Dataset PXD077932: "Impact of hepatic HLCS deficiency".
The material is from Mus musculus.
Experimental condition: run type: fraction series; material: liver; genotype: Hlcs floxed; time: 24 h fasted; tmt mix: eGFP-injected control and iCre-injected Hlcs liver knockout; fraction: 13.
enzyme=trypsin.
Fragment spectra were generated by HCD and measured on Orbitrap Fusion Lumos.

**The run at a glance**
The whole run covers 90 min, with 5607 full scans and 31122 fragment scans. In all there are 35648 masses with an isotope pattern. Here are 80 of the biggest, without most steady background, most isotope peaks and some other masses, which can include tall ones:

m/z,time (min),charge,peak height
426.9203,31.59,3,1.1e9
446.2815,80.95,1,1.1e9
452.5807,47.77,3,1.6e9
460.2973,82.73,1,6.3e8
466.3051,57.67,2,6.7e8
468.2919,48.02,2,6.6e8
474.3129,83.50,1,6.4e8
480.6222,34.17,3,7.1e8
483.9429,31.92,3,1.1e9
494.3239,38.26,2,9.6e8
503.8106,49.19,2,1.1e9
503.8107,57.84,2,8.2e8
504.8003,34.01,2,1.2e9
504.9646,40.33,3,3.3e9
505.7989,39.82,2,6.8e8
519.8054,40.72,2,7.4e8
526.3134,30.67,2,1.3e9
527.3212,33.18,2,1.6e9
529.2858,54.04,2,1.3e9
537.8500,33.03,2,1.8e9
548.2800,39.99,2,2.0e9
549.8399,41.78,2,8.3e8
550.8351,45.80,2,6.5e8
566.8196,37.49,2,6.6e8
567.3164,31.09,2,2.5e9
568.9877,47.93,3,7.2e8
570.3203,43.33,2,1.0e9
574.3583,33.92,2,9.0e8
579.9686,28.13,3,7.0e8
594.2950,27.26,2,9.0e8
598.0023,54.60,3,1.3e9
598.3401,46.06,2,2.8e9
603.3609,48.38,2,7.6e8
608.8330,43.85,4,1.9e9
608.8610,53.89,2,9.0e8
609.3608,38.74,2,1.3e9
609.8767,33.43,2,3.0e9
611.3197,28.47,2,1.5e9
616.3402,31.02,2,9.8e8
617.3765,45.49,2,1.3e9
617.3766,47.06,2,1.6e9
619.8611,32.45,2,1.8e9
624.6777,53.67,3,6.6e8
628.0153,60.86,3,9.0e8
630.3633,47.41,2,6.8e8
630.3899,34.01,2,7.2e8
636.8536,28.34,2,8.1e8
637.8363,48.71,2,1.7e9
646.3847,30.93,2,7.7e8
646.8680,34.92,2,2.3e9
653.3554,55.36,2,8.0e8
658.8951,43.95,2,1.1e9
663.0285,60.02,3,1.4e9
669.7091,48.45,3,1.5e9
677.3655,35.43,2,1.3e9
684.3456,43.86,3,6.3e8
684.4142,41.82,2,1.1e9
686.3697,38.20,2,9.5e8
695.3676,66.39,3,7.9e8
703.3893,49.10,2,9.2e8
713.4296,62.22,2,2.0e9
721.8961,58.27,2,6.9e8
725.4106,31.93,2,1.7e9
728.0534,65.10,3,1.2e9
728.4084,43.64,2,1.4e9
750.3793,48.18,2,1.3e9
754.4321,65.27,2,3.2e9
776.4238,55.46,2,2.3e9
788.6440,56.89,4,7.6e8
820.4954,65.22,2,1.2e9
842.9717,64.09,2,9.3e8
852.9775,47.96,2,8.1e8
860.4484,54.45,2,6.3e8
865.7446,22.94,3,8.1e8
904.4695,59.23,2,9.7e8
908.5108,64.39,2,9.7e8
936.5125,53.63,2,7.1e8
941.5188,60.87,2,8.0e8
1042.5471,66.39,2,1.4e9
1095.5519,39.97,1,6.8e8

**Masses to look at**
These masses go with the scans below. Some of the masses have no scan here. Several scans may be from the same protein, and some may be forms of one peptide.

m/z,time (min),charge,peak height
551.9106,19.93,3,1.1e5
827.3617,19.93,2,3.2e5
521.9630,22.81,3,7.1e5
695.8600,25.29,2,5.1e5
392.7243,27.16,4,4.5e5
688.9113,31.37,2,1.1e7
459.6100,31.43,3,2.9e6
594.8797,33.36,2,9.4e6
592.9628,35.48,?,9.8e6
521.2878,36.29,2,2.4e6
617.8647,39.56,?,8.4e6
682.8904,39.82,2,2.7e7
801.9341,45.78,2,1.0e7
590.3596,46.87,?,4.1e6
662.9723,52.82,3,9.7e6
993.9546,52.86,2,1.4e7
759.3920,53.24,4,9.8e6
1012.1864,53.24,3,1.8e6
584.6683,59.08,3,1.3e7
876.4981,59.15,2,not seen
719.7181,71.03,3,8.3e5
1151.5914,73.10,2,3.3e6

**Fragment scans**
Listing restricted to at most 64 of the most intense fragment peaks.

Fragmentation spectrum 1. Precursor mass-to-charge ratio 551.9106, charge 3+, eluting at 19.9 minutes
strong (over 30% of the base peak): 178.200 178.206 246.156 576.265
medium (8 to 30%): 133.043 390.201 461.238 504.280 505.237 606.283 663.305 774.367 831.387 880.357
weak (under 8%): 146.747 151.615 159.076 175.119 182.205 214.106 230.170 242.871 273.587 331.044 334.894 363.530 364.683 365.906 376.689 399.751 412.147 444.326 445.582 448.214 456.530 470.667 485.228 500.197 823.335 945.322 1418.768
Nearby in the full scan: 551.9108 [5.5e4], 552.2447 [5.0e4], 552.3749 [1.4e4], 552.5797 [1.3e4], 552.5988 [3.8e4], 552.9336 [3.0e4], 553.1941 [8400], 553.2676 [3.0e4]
Ions assigned:
ion	m/z
y1	175.119
y2	246.156
y4	448.214
y5	505.237
y6	606.283
y7	663.305
y8	823.335
y9	880.357
b1	390.201
b2	461.238
b3	576.265
b5	774.367
b6	831.387
int(TG)	159.076
immonium C(cam)	133.043
cleaved tag	230.170
Best candidate: [+229.1629]-C[+57.0215]ADPTGC[+57.0215]GTGSDAR
Chance of being right: 0.99
Other possibilities: none

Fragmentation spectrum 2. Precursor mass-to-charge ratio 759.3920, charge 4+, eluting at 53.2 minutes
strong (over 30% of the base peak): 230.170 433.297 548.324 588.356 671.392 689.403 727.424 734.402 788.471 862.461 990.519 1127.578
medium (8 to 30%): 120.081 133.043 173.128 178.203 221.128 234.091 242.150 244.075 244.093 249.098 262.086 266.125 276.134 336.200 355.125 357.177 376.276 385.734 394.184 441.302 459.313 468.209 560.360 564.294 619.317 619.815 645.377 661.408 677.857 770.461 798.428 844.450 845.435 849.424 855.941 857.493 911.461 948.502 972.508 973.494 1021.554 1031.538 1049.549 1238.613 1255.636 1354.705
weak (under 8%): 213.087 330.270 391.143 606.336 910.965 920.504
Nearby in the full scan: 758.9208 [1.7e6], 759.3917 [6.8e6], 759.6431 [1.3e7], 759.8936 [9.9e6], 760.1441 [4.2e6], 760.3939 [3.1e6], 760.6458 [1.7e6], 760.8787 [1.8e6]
Ions assigned:
ion	m/z
y1	376.276
y2	433.297
y3	548.324
y4	734.402
y5	862.461
y6	990.519
y7	1127.578
y7²⁺	564.294
y8	1255.636
y9	1354.705
y9²⁺	677.857
y12²⁺	798.428
y13²⁺	855.941
b2	459.313
b3	588.356
b4	689.403
b5	788.471
b6	948.502
b7	1049.549
y5-H2O	844.450
y5-NH3	845.435
y6-H2O	972.508
y6-NH3	973.494
y8-NH3	1238.613
y8-H2O²⁺	619.317
y8-NH3²⁺	619.815
y14-H2O²⁺	910.965
y14-NH3²⁺	911.461
b2-H2O	441.302
b4-H2O	671.392
b4-H2O²⁺	336.200
b5-H2O	770.461
b5-H2O²⁺	385.734
b7-H2O	1031.538
a1	330.270
a3	560.360
a4	661.408
a6	920.504
a7	1021.554
int(C[+57.0215]T-CO)	234.091
int(GAL)	242.150
int(C[+57.0215]T-H2O)	244.075
int(QD)	244.093
int(C[+57.0215]T)	262.086
int(QH)	266.125
int(FQ)	276.134
int(DGAL)	357.177
int(QHQ)	394.184
immonium F	120.081
immonium C(cam)	133.043
cleaved tag	230.170
Best candidate: K[+229.1629]TETVC[+57.0215]TFQDGALVQHQQWDGK[+229.1629]
Chance of being right: 0.98
Other possibilities: none

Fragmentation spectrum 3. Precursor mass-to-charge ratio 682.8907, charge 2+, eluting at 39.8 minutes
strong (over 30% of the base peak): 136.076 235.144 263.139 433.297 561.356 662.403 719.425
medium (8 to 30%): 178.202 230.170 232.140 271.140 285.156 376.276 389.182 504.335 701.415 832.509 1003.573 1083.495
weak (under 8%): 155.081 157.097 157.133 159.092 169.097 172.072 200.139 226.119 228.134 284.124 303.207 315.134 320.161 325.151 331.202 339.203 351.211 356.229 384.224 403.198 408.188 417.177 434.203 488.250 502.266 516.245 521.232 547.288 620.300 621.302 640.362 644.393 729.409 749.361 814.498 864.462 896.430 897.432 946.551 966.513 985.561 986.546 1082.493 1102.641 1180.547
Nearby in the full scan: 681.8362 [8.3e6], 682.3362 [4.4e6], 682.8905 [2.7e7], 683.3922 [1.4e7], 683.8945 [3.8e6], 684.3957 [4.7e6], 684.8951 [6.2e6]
Ions assigned:
ion	m/z
y1	376.276
y2	433.297
y3	504.335
y4	561.356
y5	662.403
y6	719.425
y7	832.509
y8	946.551
y9	1003.573
y10	1102.641
b2	263.139
y5-H2O	644.393
y6-H2O	701.415
y6-H2O²⁺	351.211
y7-H2O	814.498
y9-H2O	985.561
y9-NH3	986.546
b5-NH3	516.245
a2	235.144
int(VG)	157.097
int(GN)	172.072
int(NL-CO)	200.139
int(NL)	228.134
int(VGN)	271.140
int(GNL)	285.156
int(YVG)	320.161
int(VGNL)	384.224
int(YVGN)	434.203
immonium Y	136.076
cleaved tag	230.170
Best candidate: VYVGNLGTGAGK[+229.1629]
Chance of being right: 0.99
Other possibilities: none

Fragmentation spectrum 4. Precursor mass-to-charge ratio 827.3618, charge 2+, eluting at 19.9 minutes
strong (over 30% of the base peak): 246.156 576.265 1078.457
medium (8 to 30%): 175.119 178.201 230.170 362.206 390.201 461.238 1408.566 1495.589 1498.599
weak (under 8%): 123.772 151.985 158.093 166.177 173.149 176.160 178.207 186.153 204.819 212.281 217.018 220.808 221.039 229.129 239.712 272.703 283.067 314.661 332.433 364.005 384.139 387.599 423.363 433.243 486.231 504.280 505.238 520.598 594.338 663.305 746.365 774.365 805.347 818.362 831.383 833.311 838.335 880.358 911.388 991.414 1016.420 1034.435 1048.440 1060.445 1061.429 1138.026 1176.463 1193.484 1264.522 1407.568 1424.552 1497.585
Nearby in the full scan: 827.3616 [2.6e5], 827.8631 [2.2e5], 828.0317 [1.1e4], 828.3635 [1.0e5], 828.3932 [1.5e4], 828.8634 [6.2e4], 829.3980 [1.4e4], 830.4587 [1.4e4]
Same neutral mass as scan 1, at another charge and at about the same time. The peaks in common include scan 1's b3, b5, b6, y1, y2, y5, y7 and y9.
Ions assigned:
ion	m/z
y1	175.119
y2	246.156
y5	505.238
y7	663.305
y9	880.358
y11	1078.457
y12	1193.484
y13	1264.522
b1	390.201
b2	461.238
b3	576.265
b5	774.365
b6	831.383
b7	991.414
b8	1048.440
b12	1408.566
y1-NH3	158.093
y2-NH3	229.129
y11-H2O	1060.445
y11-NH3	1061.429
y12-NH3	1176.463
a1	362.206
a2	433.243
a5	746.365
parent-H2O²⁺	818.362
cleaved tag	230.170
Best candidate: [+229.1629]-C[+57.0215]ADPTGC[+57.0215]GTGSDAR
Chance of being right: 0.99
Other possibilities: none

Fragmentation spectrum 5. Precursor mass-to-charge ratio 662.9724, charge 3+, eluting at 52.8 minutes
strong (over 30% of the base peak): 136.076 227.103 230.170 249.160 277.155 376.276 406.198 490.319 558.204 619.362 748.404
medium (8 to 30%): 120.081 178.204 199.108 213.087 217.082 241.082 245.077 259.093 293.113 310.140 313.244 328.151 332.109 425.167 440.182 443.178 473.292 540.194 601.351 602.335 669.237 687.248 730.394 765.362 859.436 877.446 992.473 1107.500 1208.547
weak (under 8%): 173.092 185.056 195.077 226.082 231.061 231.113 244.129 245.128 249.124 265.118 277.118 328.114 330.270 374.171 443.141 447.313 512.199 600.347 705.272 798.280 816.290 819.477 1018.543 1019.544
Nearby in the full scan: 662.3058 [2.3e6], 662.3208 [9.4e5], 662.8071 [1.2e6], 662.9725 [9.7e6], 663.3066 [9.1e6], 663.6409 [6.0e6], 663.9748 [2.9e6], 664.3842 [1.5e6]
Ions assigned:
ion	m/z
y1	376.276
y2	490.319
y3	619.362
y4	748.404
y5	877.446
y6	992.473
y7	1107.500
y8	1208.547
b2	277.155
b3	406.198
y2-NH3	473.292
y3-H2O	601.351
y3-NH3	602.335
y4-H2O	730.394
y5-H2O	859.436
a2	249.160
int(PE-CO)	199.108
int(TD)	217.082
int(PE)	227.103
int(DD)	231.061
int(EE-H2O)	241.082
int(DE)	245.077
int(FP)	245.128
int(EF-CO)	249.124
int(EE)	259.093
int(YE-CO)	265.118
int(EF)	277.118
int(YE)	293.113
int(PET-H2O)	310.140
int(PET)	328.151
int(TDD)	332.109
int(EFP)	374.171
int(YEF)	440.182
int(PETD)	443.178
int(PETDD)	558.204
int(PETDDE)	687.248
immonium F	120.081
immonium Y	136.076
cleaved tag	230.170
Best candidate: IYEFPETDDEEENK[+229.1629]
Chance of being right: 0.99
Other possibilities: none

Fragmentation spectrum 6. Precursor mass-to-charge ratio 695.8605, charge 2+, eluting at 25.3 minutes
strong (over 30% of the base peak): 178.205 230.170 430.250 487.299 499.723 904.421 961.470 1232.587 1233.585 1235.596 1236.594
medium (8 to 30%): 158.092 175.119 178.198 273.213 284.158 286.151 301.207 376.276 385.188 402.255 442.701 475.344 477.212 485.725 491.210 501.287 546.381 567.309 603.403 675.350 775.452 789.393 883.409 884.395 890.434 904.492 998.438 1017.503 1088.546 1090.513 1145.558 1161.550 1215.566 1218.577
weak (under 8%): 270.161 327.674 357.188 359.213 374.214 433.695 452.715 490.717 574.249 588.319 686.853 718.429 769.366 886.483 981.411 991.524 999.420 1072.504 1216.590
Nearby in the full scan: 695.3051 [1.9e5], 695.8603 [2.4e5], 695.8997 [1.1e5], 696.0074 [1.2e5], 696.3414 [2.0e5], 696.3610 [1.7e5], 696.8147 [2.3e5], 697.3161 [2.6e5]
Ions assigned:
ion	m/z
y1	175.119
y4	374.214
y5	487.299
y9	890.434
y10	961.470
y11	1090.513
b1	301.207
b2	430.250
b3	501.287
b4	588.319
b5	675.350
b6	789.393
b7	904.421
b8	1017.503
b9	1088.546
b10	1145.558
b11	1216.590
y1-NH3	158.092
y3-NH3	286.151
y4-NH3	357.188
y11-H2O	1072.504
a1	273.213
a2	402.255
parent-H2O²⁺	686.853
cleaved tag	230.170
Best candidate: [+229.1629]-AEASSNDIAGAR
Chance of being right: 0.99
Other possibilities: none
Likely co-fragmented peptide: [+229.1629]-EAHSDDNPSEGDGAVK[+229.1629] (3+), giving y1 376.276, y2 475.344, y3 546.381, b3 567.309, y4 603.403, y5 718.429, b5 769.366, y6 775.452, b6 884.395, y7 904.492, y8 991.524, b7 998.438

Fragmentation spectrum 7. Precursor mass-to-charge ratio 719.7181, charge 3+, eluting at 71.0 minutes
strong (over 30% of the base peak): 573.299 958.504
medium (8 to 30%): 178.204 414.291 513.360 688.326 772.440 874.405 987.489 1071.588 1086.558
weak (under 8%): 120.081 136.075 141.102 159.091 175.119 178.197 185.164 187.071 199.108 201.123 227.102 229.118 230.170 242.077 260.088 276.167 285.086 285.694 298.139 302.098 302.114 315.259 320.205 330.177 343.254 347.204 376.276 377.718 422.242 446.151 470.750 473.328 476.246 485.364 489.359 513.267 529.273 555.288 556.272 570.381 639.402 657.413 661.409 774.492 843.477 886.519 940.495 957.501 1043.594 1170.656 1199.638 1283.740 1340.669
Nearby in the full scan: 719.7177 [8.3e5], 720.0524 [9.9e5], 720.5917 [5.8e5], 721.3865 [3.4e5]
Ions assigned:
ion	m/z
y1	175.119
y2	276.167
y3	347.204
y4	476.246
y5	573.299
y6	688.326
y7	874.405
y8	987.489
y9	1086.558
y10	1199.638
b1	343.254
b2	414.291
b3	513.360
b4	570.381
b5	657.413
b6	772.440
b7	843.477
b8	958.504
b9	1071.588
b10	1170.656
b11	1283.740
y3-NH3	330.177
y5-H2O	555.288
y5-NH3	556.272
b5-H2O	639.402
b8-H2O	940.495
a1	315.259
a3	485.364
a9	1043.594
int(DA)	187.071
int(PE-CO)	199.108
int(DI-CO)	201.123
int(PE)	227.102
int(DI)	229.118
int(GSD-H2O)	242.077
int(GSD)	260.088
int(PEA)	298.139
int(DAD)	302.098
int(WD)	302.114
immonium W	159.091
cleaved tag	230.170
Best candidate: [+229.1629]-IAVGSDADIVIWDPEATR
Chance of being right: 0.99
Other possibilities: none

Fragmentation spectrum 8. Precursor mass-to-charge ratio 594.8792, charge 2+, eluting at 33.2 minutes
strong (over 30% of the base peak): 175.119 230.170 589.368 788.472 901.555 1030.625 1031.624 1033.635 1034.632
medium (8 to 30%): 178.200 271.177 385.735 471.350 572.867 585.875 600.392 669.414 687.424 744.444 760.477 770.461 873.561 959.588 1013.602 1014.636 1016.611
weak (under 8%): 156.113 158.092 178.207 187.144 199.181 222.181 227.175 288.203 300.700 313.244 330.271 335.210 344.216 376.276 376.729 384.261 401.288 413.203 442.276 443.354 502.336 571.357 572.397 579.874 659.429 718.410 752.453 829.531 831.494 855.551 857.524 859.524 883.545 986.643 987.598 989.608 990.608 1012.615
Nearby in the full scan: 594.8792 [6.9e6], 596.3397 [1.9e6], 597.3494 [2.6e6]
Ions assigned:
ion	m/z
y1	175.119
y2	288.203
y3	401.288
y4	502.336
y5	589.368
y6	718.410
y7	831.494
b2	471.350
b3	600.392
b4	687.424
b4²⁺	344.216
b5	788.472
b6	901.555
b7	1014.636
y1-NH3	158.092
y2-NH3	271.177
y3-NH3	384.261
y5-H2O	571.357
b4-H2O	669.414
b4-H2O²⁺	335.210
b5-H2O	770.461
b5-H2O²⁺	385.735
b6-H2O	883.545
b6-H2O²⁺	442.276
a1	330.271
a2	443.354
a3	572.397
a4	659.429
a5	760.477
a6	873.561
a7	986.643
parent-H2O²⁺	585.875
int(LI-CO)	199.181
int(LI)	227.175
cleaved tag	230.170
Best candidate: [+229.1629]-KLESTLIR
Chance of being right: 0.60
Other possibilities: K[+229.1629]LESTLIR (0.35)

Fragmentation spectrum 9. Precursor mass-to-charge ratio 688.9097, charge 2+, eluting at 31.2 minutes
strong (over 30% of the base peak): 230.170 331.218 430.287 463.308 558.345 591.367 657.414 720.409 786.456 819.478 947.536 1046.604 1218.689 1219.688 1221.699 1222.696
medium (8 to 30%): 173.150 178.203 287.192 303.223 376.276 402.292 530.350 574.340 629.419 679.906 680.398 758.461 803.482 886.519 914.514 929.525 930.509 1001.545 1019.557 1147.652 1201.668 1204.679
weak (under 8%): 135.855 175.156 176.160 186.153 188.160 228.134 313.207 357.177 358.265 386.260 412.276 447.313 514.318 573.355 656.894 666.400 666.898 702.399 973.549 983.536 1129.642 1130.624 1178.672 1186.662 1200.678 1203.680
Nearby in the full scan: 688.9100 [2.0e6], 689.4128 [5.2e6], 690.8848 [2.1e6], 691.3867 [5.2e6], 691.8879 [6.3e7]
Ions assigned:
ion	m/z
y1	376.276
y2	463.308
y3	591.367
y4	720.409
y5	819.478
y6	947.536
y7	1046.604
b1	331.218
b2	430.287
b3	558.345
b4	657.414
b5	786.456
b6	914.514
b7	1001.545
y1-H2O	358.265
y3-H2O	573.355
y3-NH3	574.340
y4-H2O	702.399
y6-H2O	929.525
y6-NH3	930.509
b2-H2O	412.276
b7-H2O	983.536
a1	303.223
a2	402.292
a3	530.350
a4	629.419
a5	758.461
a6	886.519
a7	973.549
parent-H2O²⁺	679.906
parent-NH3²⁺	680.398
int(VQ)	228.134
int(QVE)	357.177
cleaved tag	230.170
Best candidate: [+229.1629]-TVQVEQSK[+229.1629]
Chance of being right: 0.99
Other possibilities: none

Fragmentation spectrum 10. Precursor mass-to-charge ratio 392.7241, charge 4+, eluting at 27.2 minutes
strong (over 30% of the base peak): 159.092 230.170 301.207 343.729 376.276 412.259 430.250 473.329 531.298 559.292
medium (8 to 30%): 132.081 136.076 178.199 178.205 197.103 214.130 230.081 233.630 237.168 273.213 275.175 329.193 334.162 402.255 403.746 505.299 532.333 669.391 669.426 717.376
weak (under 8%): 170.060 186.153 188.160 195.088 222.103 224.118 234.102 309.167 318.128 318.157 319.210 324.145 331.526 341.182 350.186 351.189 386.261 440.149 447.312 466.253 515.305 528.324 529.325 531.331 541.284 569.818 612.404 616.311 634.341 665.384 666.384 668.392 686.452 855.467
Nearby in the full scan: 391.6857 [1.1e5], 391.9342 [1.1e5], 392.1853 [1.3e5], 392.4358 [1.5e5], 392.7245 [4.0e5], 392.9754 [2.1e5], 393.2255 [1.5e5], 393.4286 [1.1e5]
Ions assigned:
ion	m/z
y1	376.276
y2	473.329
y2²⁺	237.168
y4	686.452
y4²⁺	343.729
y5²⁺	412.259
y5³⁺	275.175
y6²⁺	505.299
y7²⁺	569.818
y8²⁺	634.341
b1	301.207
b2	430.250
b3	559.292
y3-NH3	612.404
y4-NH3	669.426
y5-NH3²⁺	403.746
b3-H2O	541.284
a1	273.213
a2	402.255
a3	531.298
int(HG)	195.088
int(GR)	214.130
int(WH)	324.145
int(HGR)	351.189
immonium W	159.092
cleaved tag	230.170
Best candidate: [+229.1629]-AEEWHGRPK[+229.1629]
Chance of being right: 0.99
Other possibilities: none

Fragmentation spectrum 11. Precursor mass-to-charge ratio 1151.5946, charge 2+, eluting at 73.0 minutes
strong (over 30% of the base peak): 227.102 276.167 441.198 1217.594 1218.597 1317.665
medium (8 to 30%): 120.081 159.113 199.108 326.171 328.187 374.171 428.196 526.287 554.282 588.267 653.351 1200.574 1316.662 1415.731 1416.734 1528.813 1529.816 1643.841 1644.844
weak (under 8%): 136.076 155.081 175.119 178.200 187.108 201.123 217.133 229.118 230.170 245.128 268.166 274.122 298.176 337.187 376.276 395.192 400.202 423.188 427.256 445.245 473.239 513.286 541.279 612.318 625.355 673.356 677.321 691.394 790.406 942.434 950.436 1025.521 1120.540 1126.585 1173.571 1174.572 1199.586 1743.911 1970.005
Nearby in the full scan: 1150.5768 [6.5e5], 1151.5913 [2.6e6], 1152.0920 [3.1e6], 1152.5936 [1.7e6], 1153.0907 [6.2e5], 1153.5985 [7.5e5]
Ions assigned:
ion	m/z
y1	175.119
y2	276.167
y6	677.321
y7	790.406
y8	950.436
y10	1120.540
y11	1217.594
y12	1316.662
y13	1415.731
y14	1528.813
y15	1643.841
b2	187.108
y3-NH3	374.171
y11-H2O	1199.586
y11-NH3	1200.574
a2	159.113
int(PGI)	268.166
int(PEV)	326.171
int(VDI)	328.187
int(VDIV)	427.256
int(PGIC[+57.0215])	428.196
int(PEVD)	441.198
int(VFPE)	473.239
int(PGIC[+57.0215]I)	541.279
int(PEVDI)	554.282
int(PGIC[+57.0215]IA)	612.318
int(PEVDIV)	653.351
immonium F	120.081
y11 iso1	1218.597
y12 iso1	1317.665
y13 iso1	1416.734
y14 iso1	1529.816
Best candidate: SVFPEVDIVVPGIC[+57.0215]IANTDTR
Chance of being right: 0.99
Other possibilities: none

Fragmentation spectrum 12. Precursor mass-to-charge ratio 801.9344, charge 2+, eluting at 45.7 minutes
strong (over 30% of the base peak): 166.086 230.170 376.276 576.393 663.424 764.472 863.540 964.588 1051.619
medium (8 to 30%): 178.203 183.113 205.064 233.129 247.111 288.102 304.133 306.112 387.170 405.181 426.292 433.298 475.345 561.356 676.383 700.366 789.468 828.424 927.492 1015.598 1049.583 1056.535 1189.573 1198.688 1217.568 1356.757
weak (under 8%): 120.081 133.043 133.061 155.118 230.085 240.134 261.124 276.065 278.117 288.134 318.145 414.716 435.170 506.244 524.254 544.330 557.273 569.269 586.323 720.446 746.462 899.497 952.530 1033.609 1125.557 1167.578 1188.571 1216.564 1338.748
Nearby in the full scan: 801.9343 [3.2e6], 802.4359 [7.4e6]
Ions assigned:
ion	m/z
y1	376.276
y2	475.345
y3	576.393
y4	663.424
y5	764.472
y6	863.540
y7	964.588
y8	1051.619
y9	1198.688
y11	1356.757
b2	247.111
b3	304.133
b4	405.181
y5-H2O	746.462
y8-H2O	1033.609
y11-H2O	1338.748
b2-CH4SO	183.113
b3-CH4SO	240.134
b4-H2O	387.170
int(M[+15.9949]G)	205.064
int(M[+15.9949]GT-H2O)	288.102
int(M[+15.9949]GT)	306.112
immonium F	120.081
cleaved tag	230.170
Best candidate: VM[+15.9949]GTFSTVTSTVK[+229.1629]
Chance of being right: 0.99
Other possibilities: none

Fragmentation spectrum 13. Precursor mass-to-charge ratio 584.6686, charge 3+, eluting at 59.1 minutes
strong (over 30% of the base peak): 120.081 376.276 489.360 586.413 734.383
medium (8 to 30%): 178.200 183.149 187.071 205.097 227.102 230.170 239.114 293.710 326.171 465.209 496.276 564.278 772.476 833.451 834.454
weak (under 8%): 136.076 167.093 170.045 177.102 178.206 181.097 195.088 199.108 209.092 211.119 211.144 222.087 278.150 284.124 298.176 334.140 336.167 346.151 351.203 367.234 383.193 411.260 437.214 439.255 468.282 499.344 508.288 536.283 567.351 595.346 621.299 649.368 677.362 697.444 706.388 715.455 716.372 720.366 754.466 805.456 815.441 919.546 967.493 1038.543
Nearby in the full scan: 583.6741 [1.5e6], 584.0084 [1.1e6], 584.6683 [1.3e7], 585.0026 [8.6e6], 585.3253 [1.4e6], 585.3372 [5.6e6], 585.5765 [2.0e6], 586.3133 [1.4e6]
Ions assigned:
ion	m/z
y1	376.276
y2	489.360
y3	586.413
y3²⁺	293.710
y4	715.455
y5	772.476
y6	919.546
b2	239.114
b3	336.167
b4	465.209
b5	564.278
b6	677.362
b7	734.383
b8	833.451
y4-H2O	697.444
y5-H2O	754.466
b7-H2O	716.372
b8-H2O	815.441
a2	211.119
a4	437.214
a5	536.283
a6	649.368
a7	706.388
a8	805.456
int(FG-CO)	177.102
int(PL-CO)	183.149
int(GE)	187.071
int(PE-CO)	199.108
int(FG)	205.097
int(PE-H2O)	209.092
int(PL)	211.144
int(PE)	227.102
int(GEP)	284.124
int(PEV)	326.171
int(FGE)	334.140
int(PEVI)	439.255
int(PEVIG)	496.276
int(PEVIGV)	595.346
immonium F	120.081
cleaved tag	230.170
b8 iso1	834.454
Best candidate: THPEVIGVFGEPLK[+229.1629]
Chance of being right: 0.99
Other possibilities: none

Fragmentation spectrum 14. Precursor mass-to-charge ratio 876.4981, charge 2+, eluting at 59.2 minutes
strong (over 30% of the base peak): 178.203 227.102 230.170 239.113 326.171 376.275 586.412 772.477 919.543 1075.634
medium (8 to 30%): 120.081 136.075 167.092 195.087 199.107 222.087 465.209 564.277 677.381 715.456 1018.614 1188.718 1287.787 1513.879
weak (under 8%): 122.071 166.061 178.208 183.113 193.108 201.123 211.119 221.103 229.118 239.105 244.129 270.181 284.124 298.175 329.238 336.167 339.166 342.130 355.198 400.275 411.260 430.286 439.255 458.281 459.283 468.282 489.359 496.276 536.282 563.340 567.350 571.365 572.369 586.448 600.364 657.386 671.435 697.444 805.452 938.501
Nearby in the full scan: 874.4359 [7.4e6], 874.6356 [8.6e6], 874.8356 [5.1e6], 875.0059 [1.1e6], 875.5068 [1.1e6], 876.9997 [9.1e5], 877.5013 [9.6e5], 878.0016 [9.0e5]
Same neutral mass as scan 13, in a different charge state and at about the same time. Shared peaks include scan 13's b4, b5, y1, y2, y3, y4, y5 and y6.
Ions assigned:
ion	m/z
y1	376.275
y2	489.359
y3	586.412
y4	715.456
y5	772.477
y6	919.543
y7	1018.614
y8	1075.634
y9	1188.718
y10	1287.787
y12	1513.879
b2	239.113
b3	336.167
b4	465.209
b5	564.277
y4-H2O	697.444
b2-H2O	221.103
a2	211.119
a5	536.282
int(PE-CO)	199.107
int(EV-CO)	201.123
int(PE)	227.102
int(EV)	229.118
int(VIG)	270.181
int(GEP)	284.124
int(PEV)	326.171
int(PEVI)	439.255
int(PEVIG)	496.276
immonium F	120.081
cleaved tag	230.170
Best candidate: THPEVIGVFGEPLK[+229.1629]
Chance of being right: 0.99
Other possibilities: none

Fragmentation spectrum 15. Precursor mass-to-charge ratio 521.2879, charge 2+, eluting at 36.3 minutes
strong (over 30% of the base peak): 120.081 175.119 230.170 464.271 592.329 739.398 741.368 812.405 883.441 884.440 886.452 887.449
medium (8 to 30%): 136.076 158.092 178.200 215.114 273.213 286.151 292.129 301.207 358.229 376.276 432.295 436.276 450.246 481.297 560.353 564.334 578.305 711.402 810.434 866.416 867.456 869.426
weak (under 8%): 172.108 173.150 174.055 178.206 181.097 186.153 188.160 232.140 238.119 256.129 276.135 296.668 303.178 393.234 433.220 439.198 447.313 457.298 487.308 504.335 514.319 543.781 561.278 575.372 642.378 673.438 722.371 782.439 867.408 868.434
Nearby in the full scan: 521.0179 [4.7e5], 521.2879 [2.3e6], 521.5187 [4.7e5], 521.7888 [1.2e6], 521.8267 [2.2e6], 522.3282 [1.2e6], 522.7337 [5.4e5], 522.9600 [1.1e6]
Ions assigned:
ion	m/z
y1	175.119
y2	232.140
y3	303.178
y4	450.246
y5	578.305
y6	741.368
b1	301.207
b2	464.271
b3	592.329
b4	739.398
b5	810.434
b6	867.456
y1-NH3	158.092
y2-NH3	215.114
y3-NH3	286.151
y4-NH3	433.220
y5-NH3	561.278
b4-NH3	722.371
a1	273.213
a2	436.276
a3	564.334
a4	711.402
a5	782.439
int(QF)	276.135
int(YQ)	292.129
int(YQF)	439.198
immonium F	120.081
immonium Y	136.076
cleaved tag	230.170
Best candidate: [+229.1629]-AYQFAGR
Chance of being right: 0.99
Other possibilities: none

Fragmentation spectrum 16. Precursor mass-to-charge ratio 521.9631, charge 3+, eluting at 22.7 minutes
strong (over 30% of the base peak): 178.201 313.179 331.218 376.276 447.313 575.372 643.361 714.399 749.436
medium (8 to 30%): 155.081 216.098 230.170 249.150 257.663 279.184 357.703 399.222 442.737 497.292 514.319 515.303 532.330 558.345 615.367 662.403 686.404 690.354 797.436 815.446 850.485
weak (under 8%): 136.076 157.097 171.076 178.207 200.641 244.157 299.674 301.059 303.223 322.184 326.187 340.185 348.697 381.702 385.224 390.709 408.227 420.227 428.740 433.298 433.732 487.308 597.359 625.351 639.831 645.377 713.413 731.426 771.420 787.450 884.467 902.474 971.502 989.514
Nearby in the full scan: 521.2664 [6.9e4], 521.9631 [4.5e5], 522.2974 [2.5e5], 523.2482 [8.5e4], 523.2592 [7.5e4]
Ions assigned:
ion	m/z
y1	376.276
y2	447.313
y3	575.372
y4	662.403
y5	749.436
y6	850.485
b1	331.218
b3	515.303
b4	643.361
b5	714.399
b6	815.446
b7	902.474
b8	989.514
y3-NH3	558.345
y4-NH3	645.377
y5-H2O	731.426
b3-H2O	497.292
b4-H2O	625.351
b6-H2O	797.436
b7-H2O	884.467
b8-H2O	971.502
a1	303.223
a3	487.308
a4	615.367
a5	686.404
a6	787.450
int(SQ)	216.098
cleaved tag	230.170
Best candidate: [+229.1629]-TPSQATSSQAK[+229.1629]
Chance of being right: 0.99
Other possibilities: none

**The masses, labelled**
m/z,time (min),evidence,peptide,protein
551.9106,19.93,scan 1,[+229.1629]-C[+57.0215]ADPTGC[+57.0215]GTGSDAR,Dpp7
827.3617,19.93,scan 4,[+229.1629]-C[+57.0215]ADPTGC[+57.0215]GTGSDAR,Dpp7
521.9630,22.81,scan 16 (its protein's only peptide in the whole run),[+229.1629]-TPSQATSSQAK[+229.1629],Mboat7 (rests on one peptide)
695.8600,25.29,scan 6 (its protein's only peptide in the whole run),[+229.1629]-AEASSNDIAGAR,Cic (rests on one peptide)
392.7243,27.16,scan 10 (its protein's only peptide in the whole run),[+229.1629]-AEEWHGRPK[+229.1629],Irf2bp1 (rests on one peptide)
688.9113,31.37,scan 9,[+229.1629]-TVQVEQSK[+229.1629],Septin7
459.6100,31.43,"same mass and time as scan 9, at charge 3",[+229.1629]-TVQVEQSK[+229.1629],Septin7
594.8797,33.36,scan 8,[+229.1629]-KLESTLIR (site uncertain),Dpp7
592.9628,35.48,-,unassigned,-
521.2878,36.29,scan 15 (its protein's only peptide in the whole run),[+229.1629]-AYQFAGR,Emc2 (rests on one peptide)
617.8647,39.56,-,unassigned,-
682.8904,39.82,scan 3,VYVGNLGTGAGK[+229.1629],Srsf7
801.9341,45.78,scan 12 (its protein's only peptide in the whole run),VM[+15.9949]GTFSTVTSTVK[+229.1629],Srpra (rests on one peptide)
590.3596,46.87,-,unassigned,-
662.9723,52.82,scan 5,IYEFPETDDEEENK[+229.1629],Septin7
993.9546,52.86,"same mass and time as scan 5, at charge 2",IYEFPETDDEEENK[+229.1629],Septin7
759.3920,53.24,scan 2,K[+229.1629]TETVC[+57.0215]TFQDGALVQHQQWDGK[+229.1629],Fabp5
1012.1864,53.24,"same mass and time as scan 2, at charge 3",K[+229.1629]TETVC[+57.0215]TFQDGALVQHQQWDGK[+229.1629],Fabp5
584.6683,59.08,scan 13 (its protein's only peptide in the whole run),THPEVIGVFGEPLK[+229.1629],Timm21 (rests on one peptide)
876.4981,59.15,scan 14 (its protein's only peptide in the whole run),THPEVIGVFGEPLK[+229.1629],Timm21 (rests on one peptide)
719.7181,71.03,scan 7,[+229.1629]-IAVGSDADIVIWDPEATR,Dpys
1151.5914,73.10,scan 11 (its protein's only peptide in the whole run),SVFPEVDIVVPGIC[+57.0215]IANTDTR,Pm20d1 (rests on one peptide)

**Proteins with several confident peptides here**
- Scans 1, 4 and 8: 2 peptides of Dipeptidyl peptidase 2 (Dpp7, Q9ET22). These scans cover residues 342-355 and 473-480 of its 506 residues.
- Scans 5 and 9: 2 peptides of Septin-7 (Septin7, O55131). These scans cover residues 89-96 and 221-234 of its 436 residues.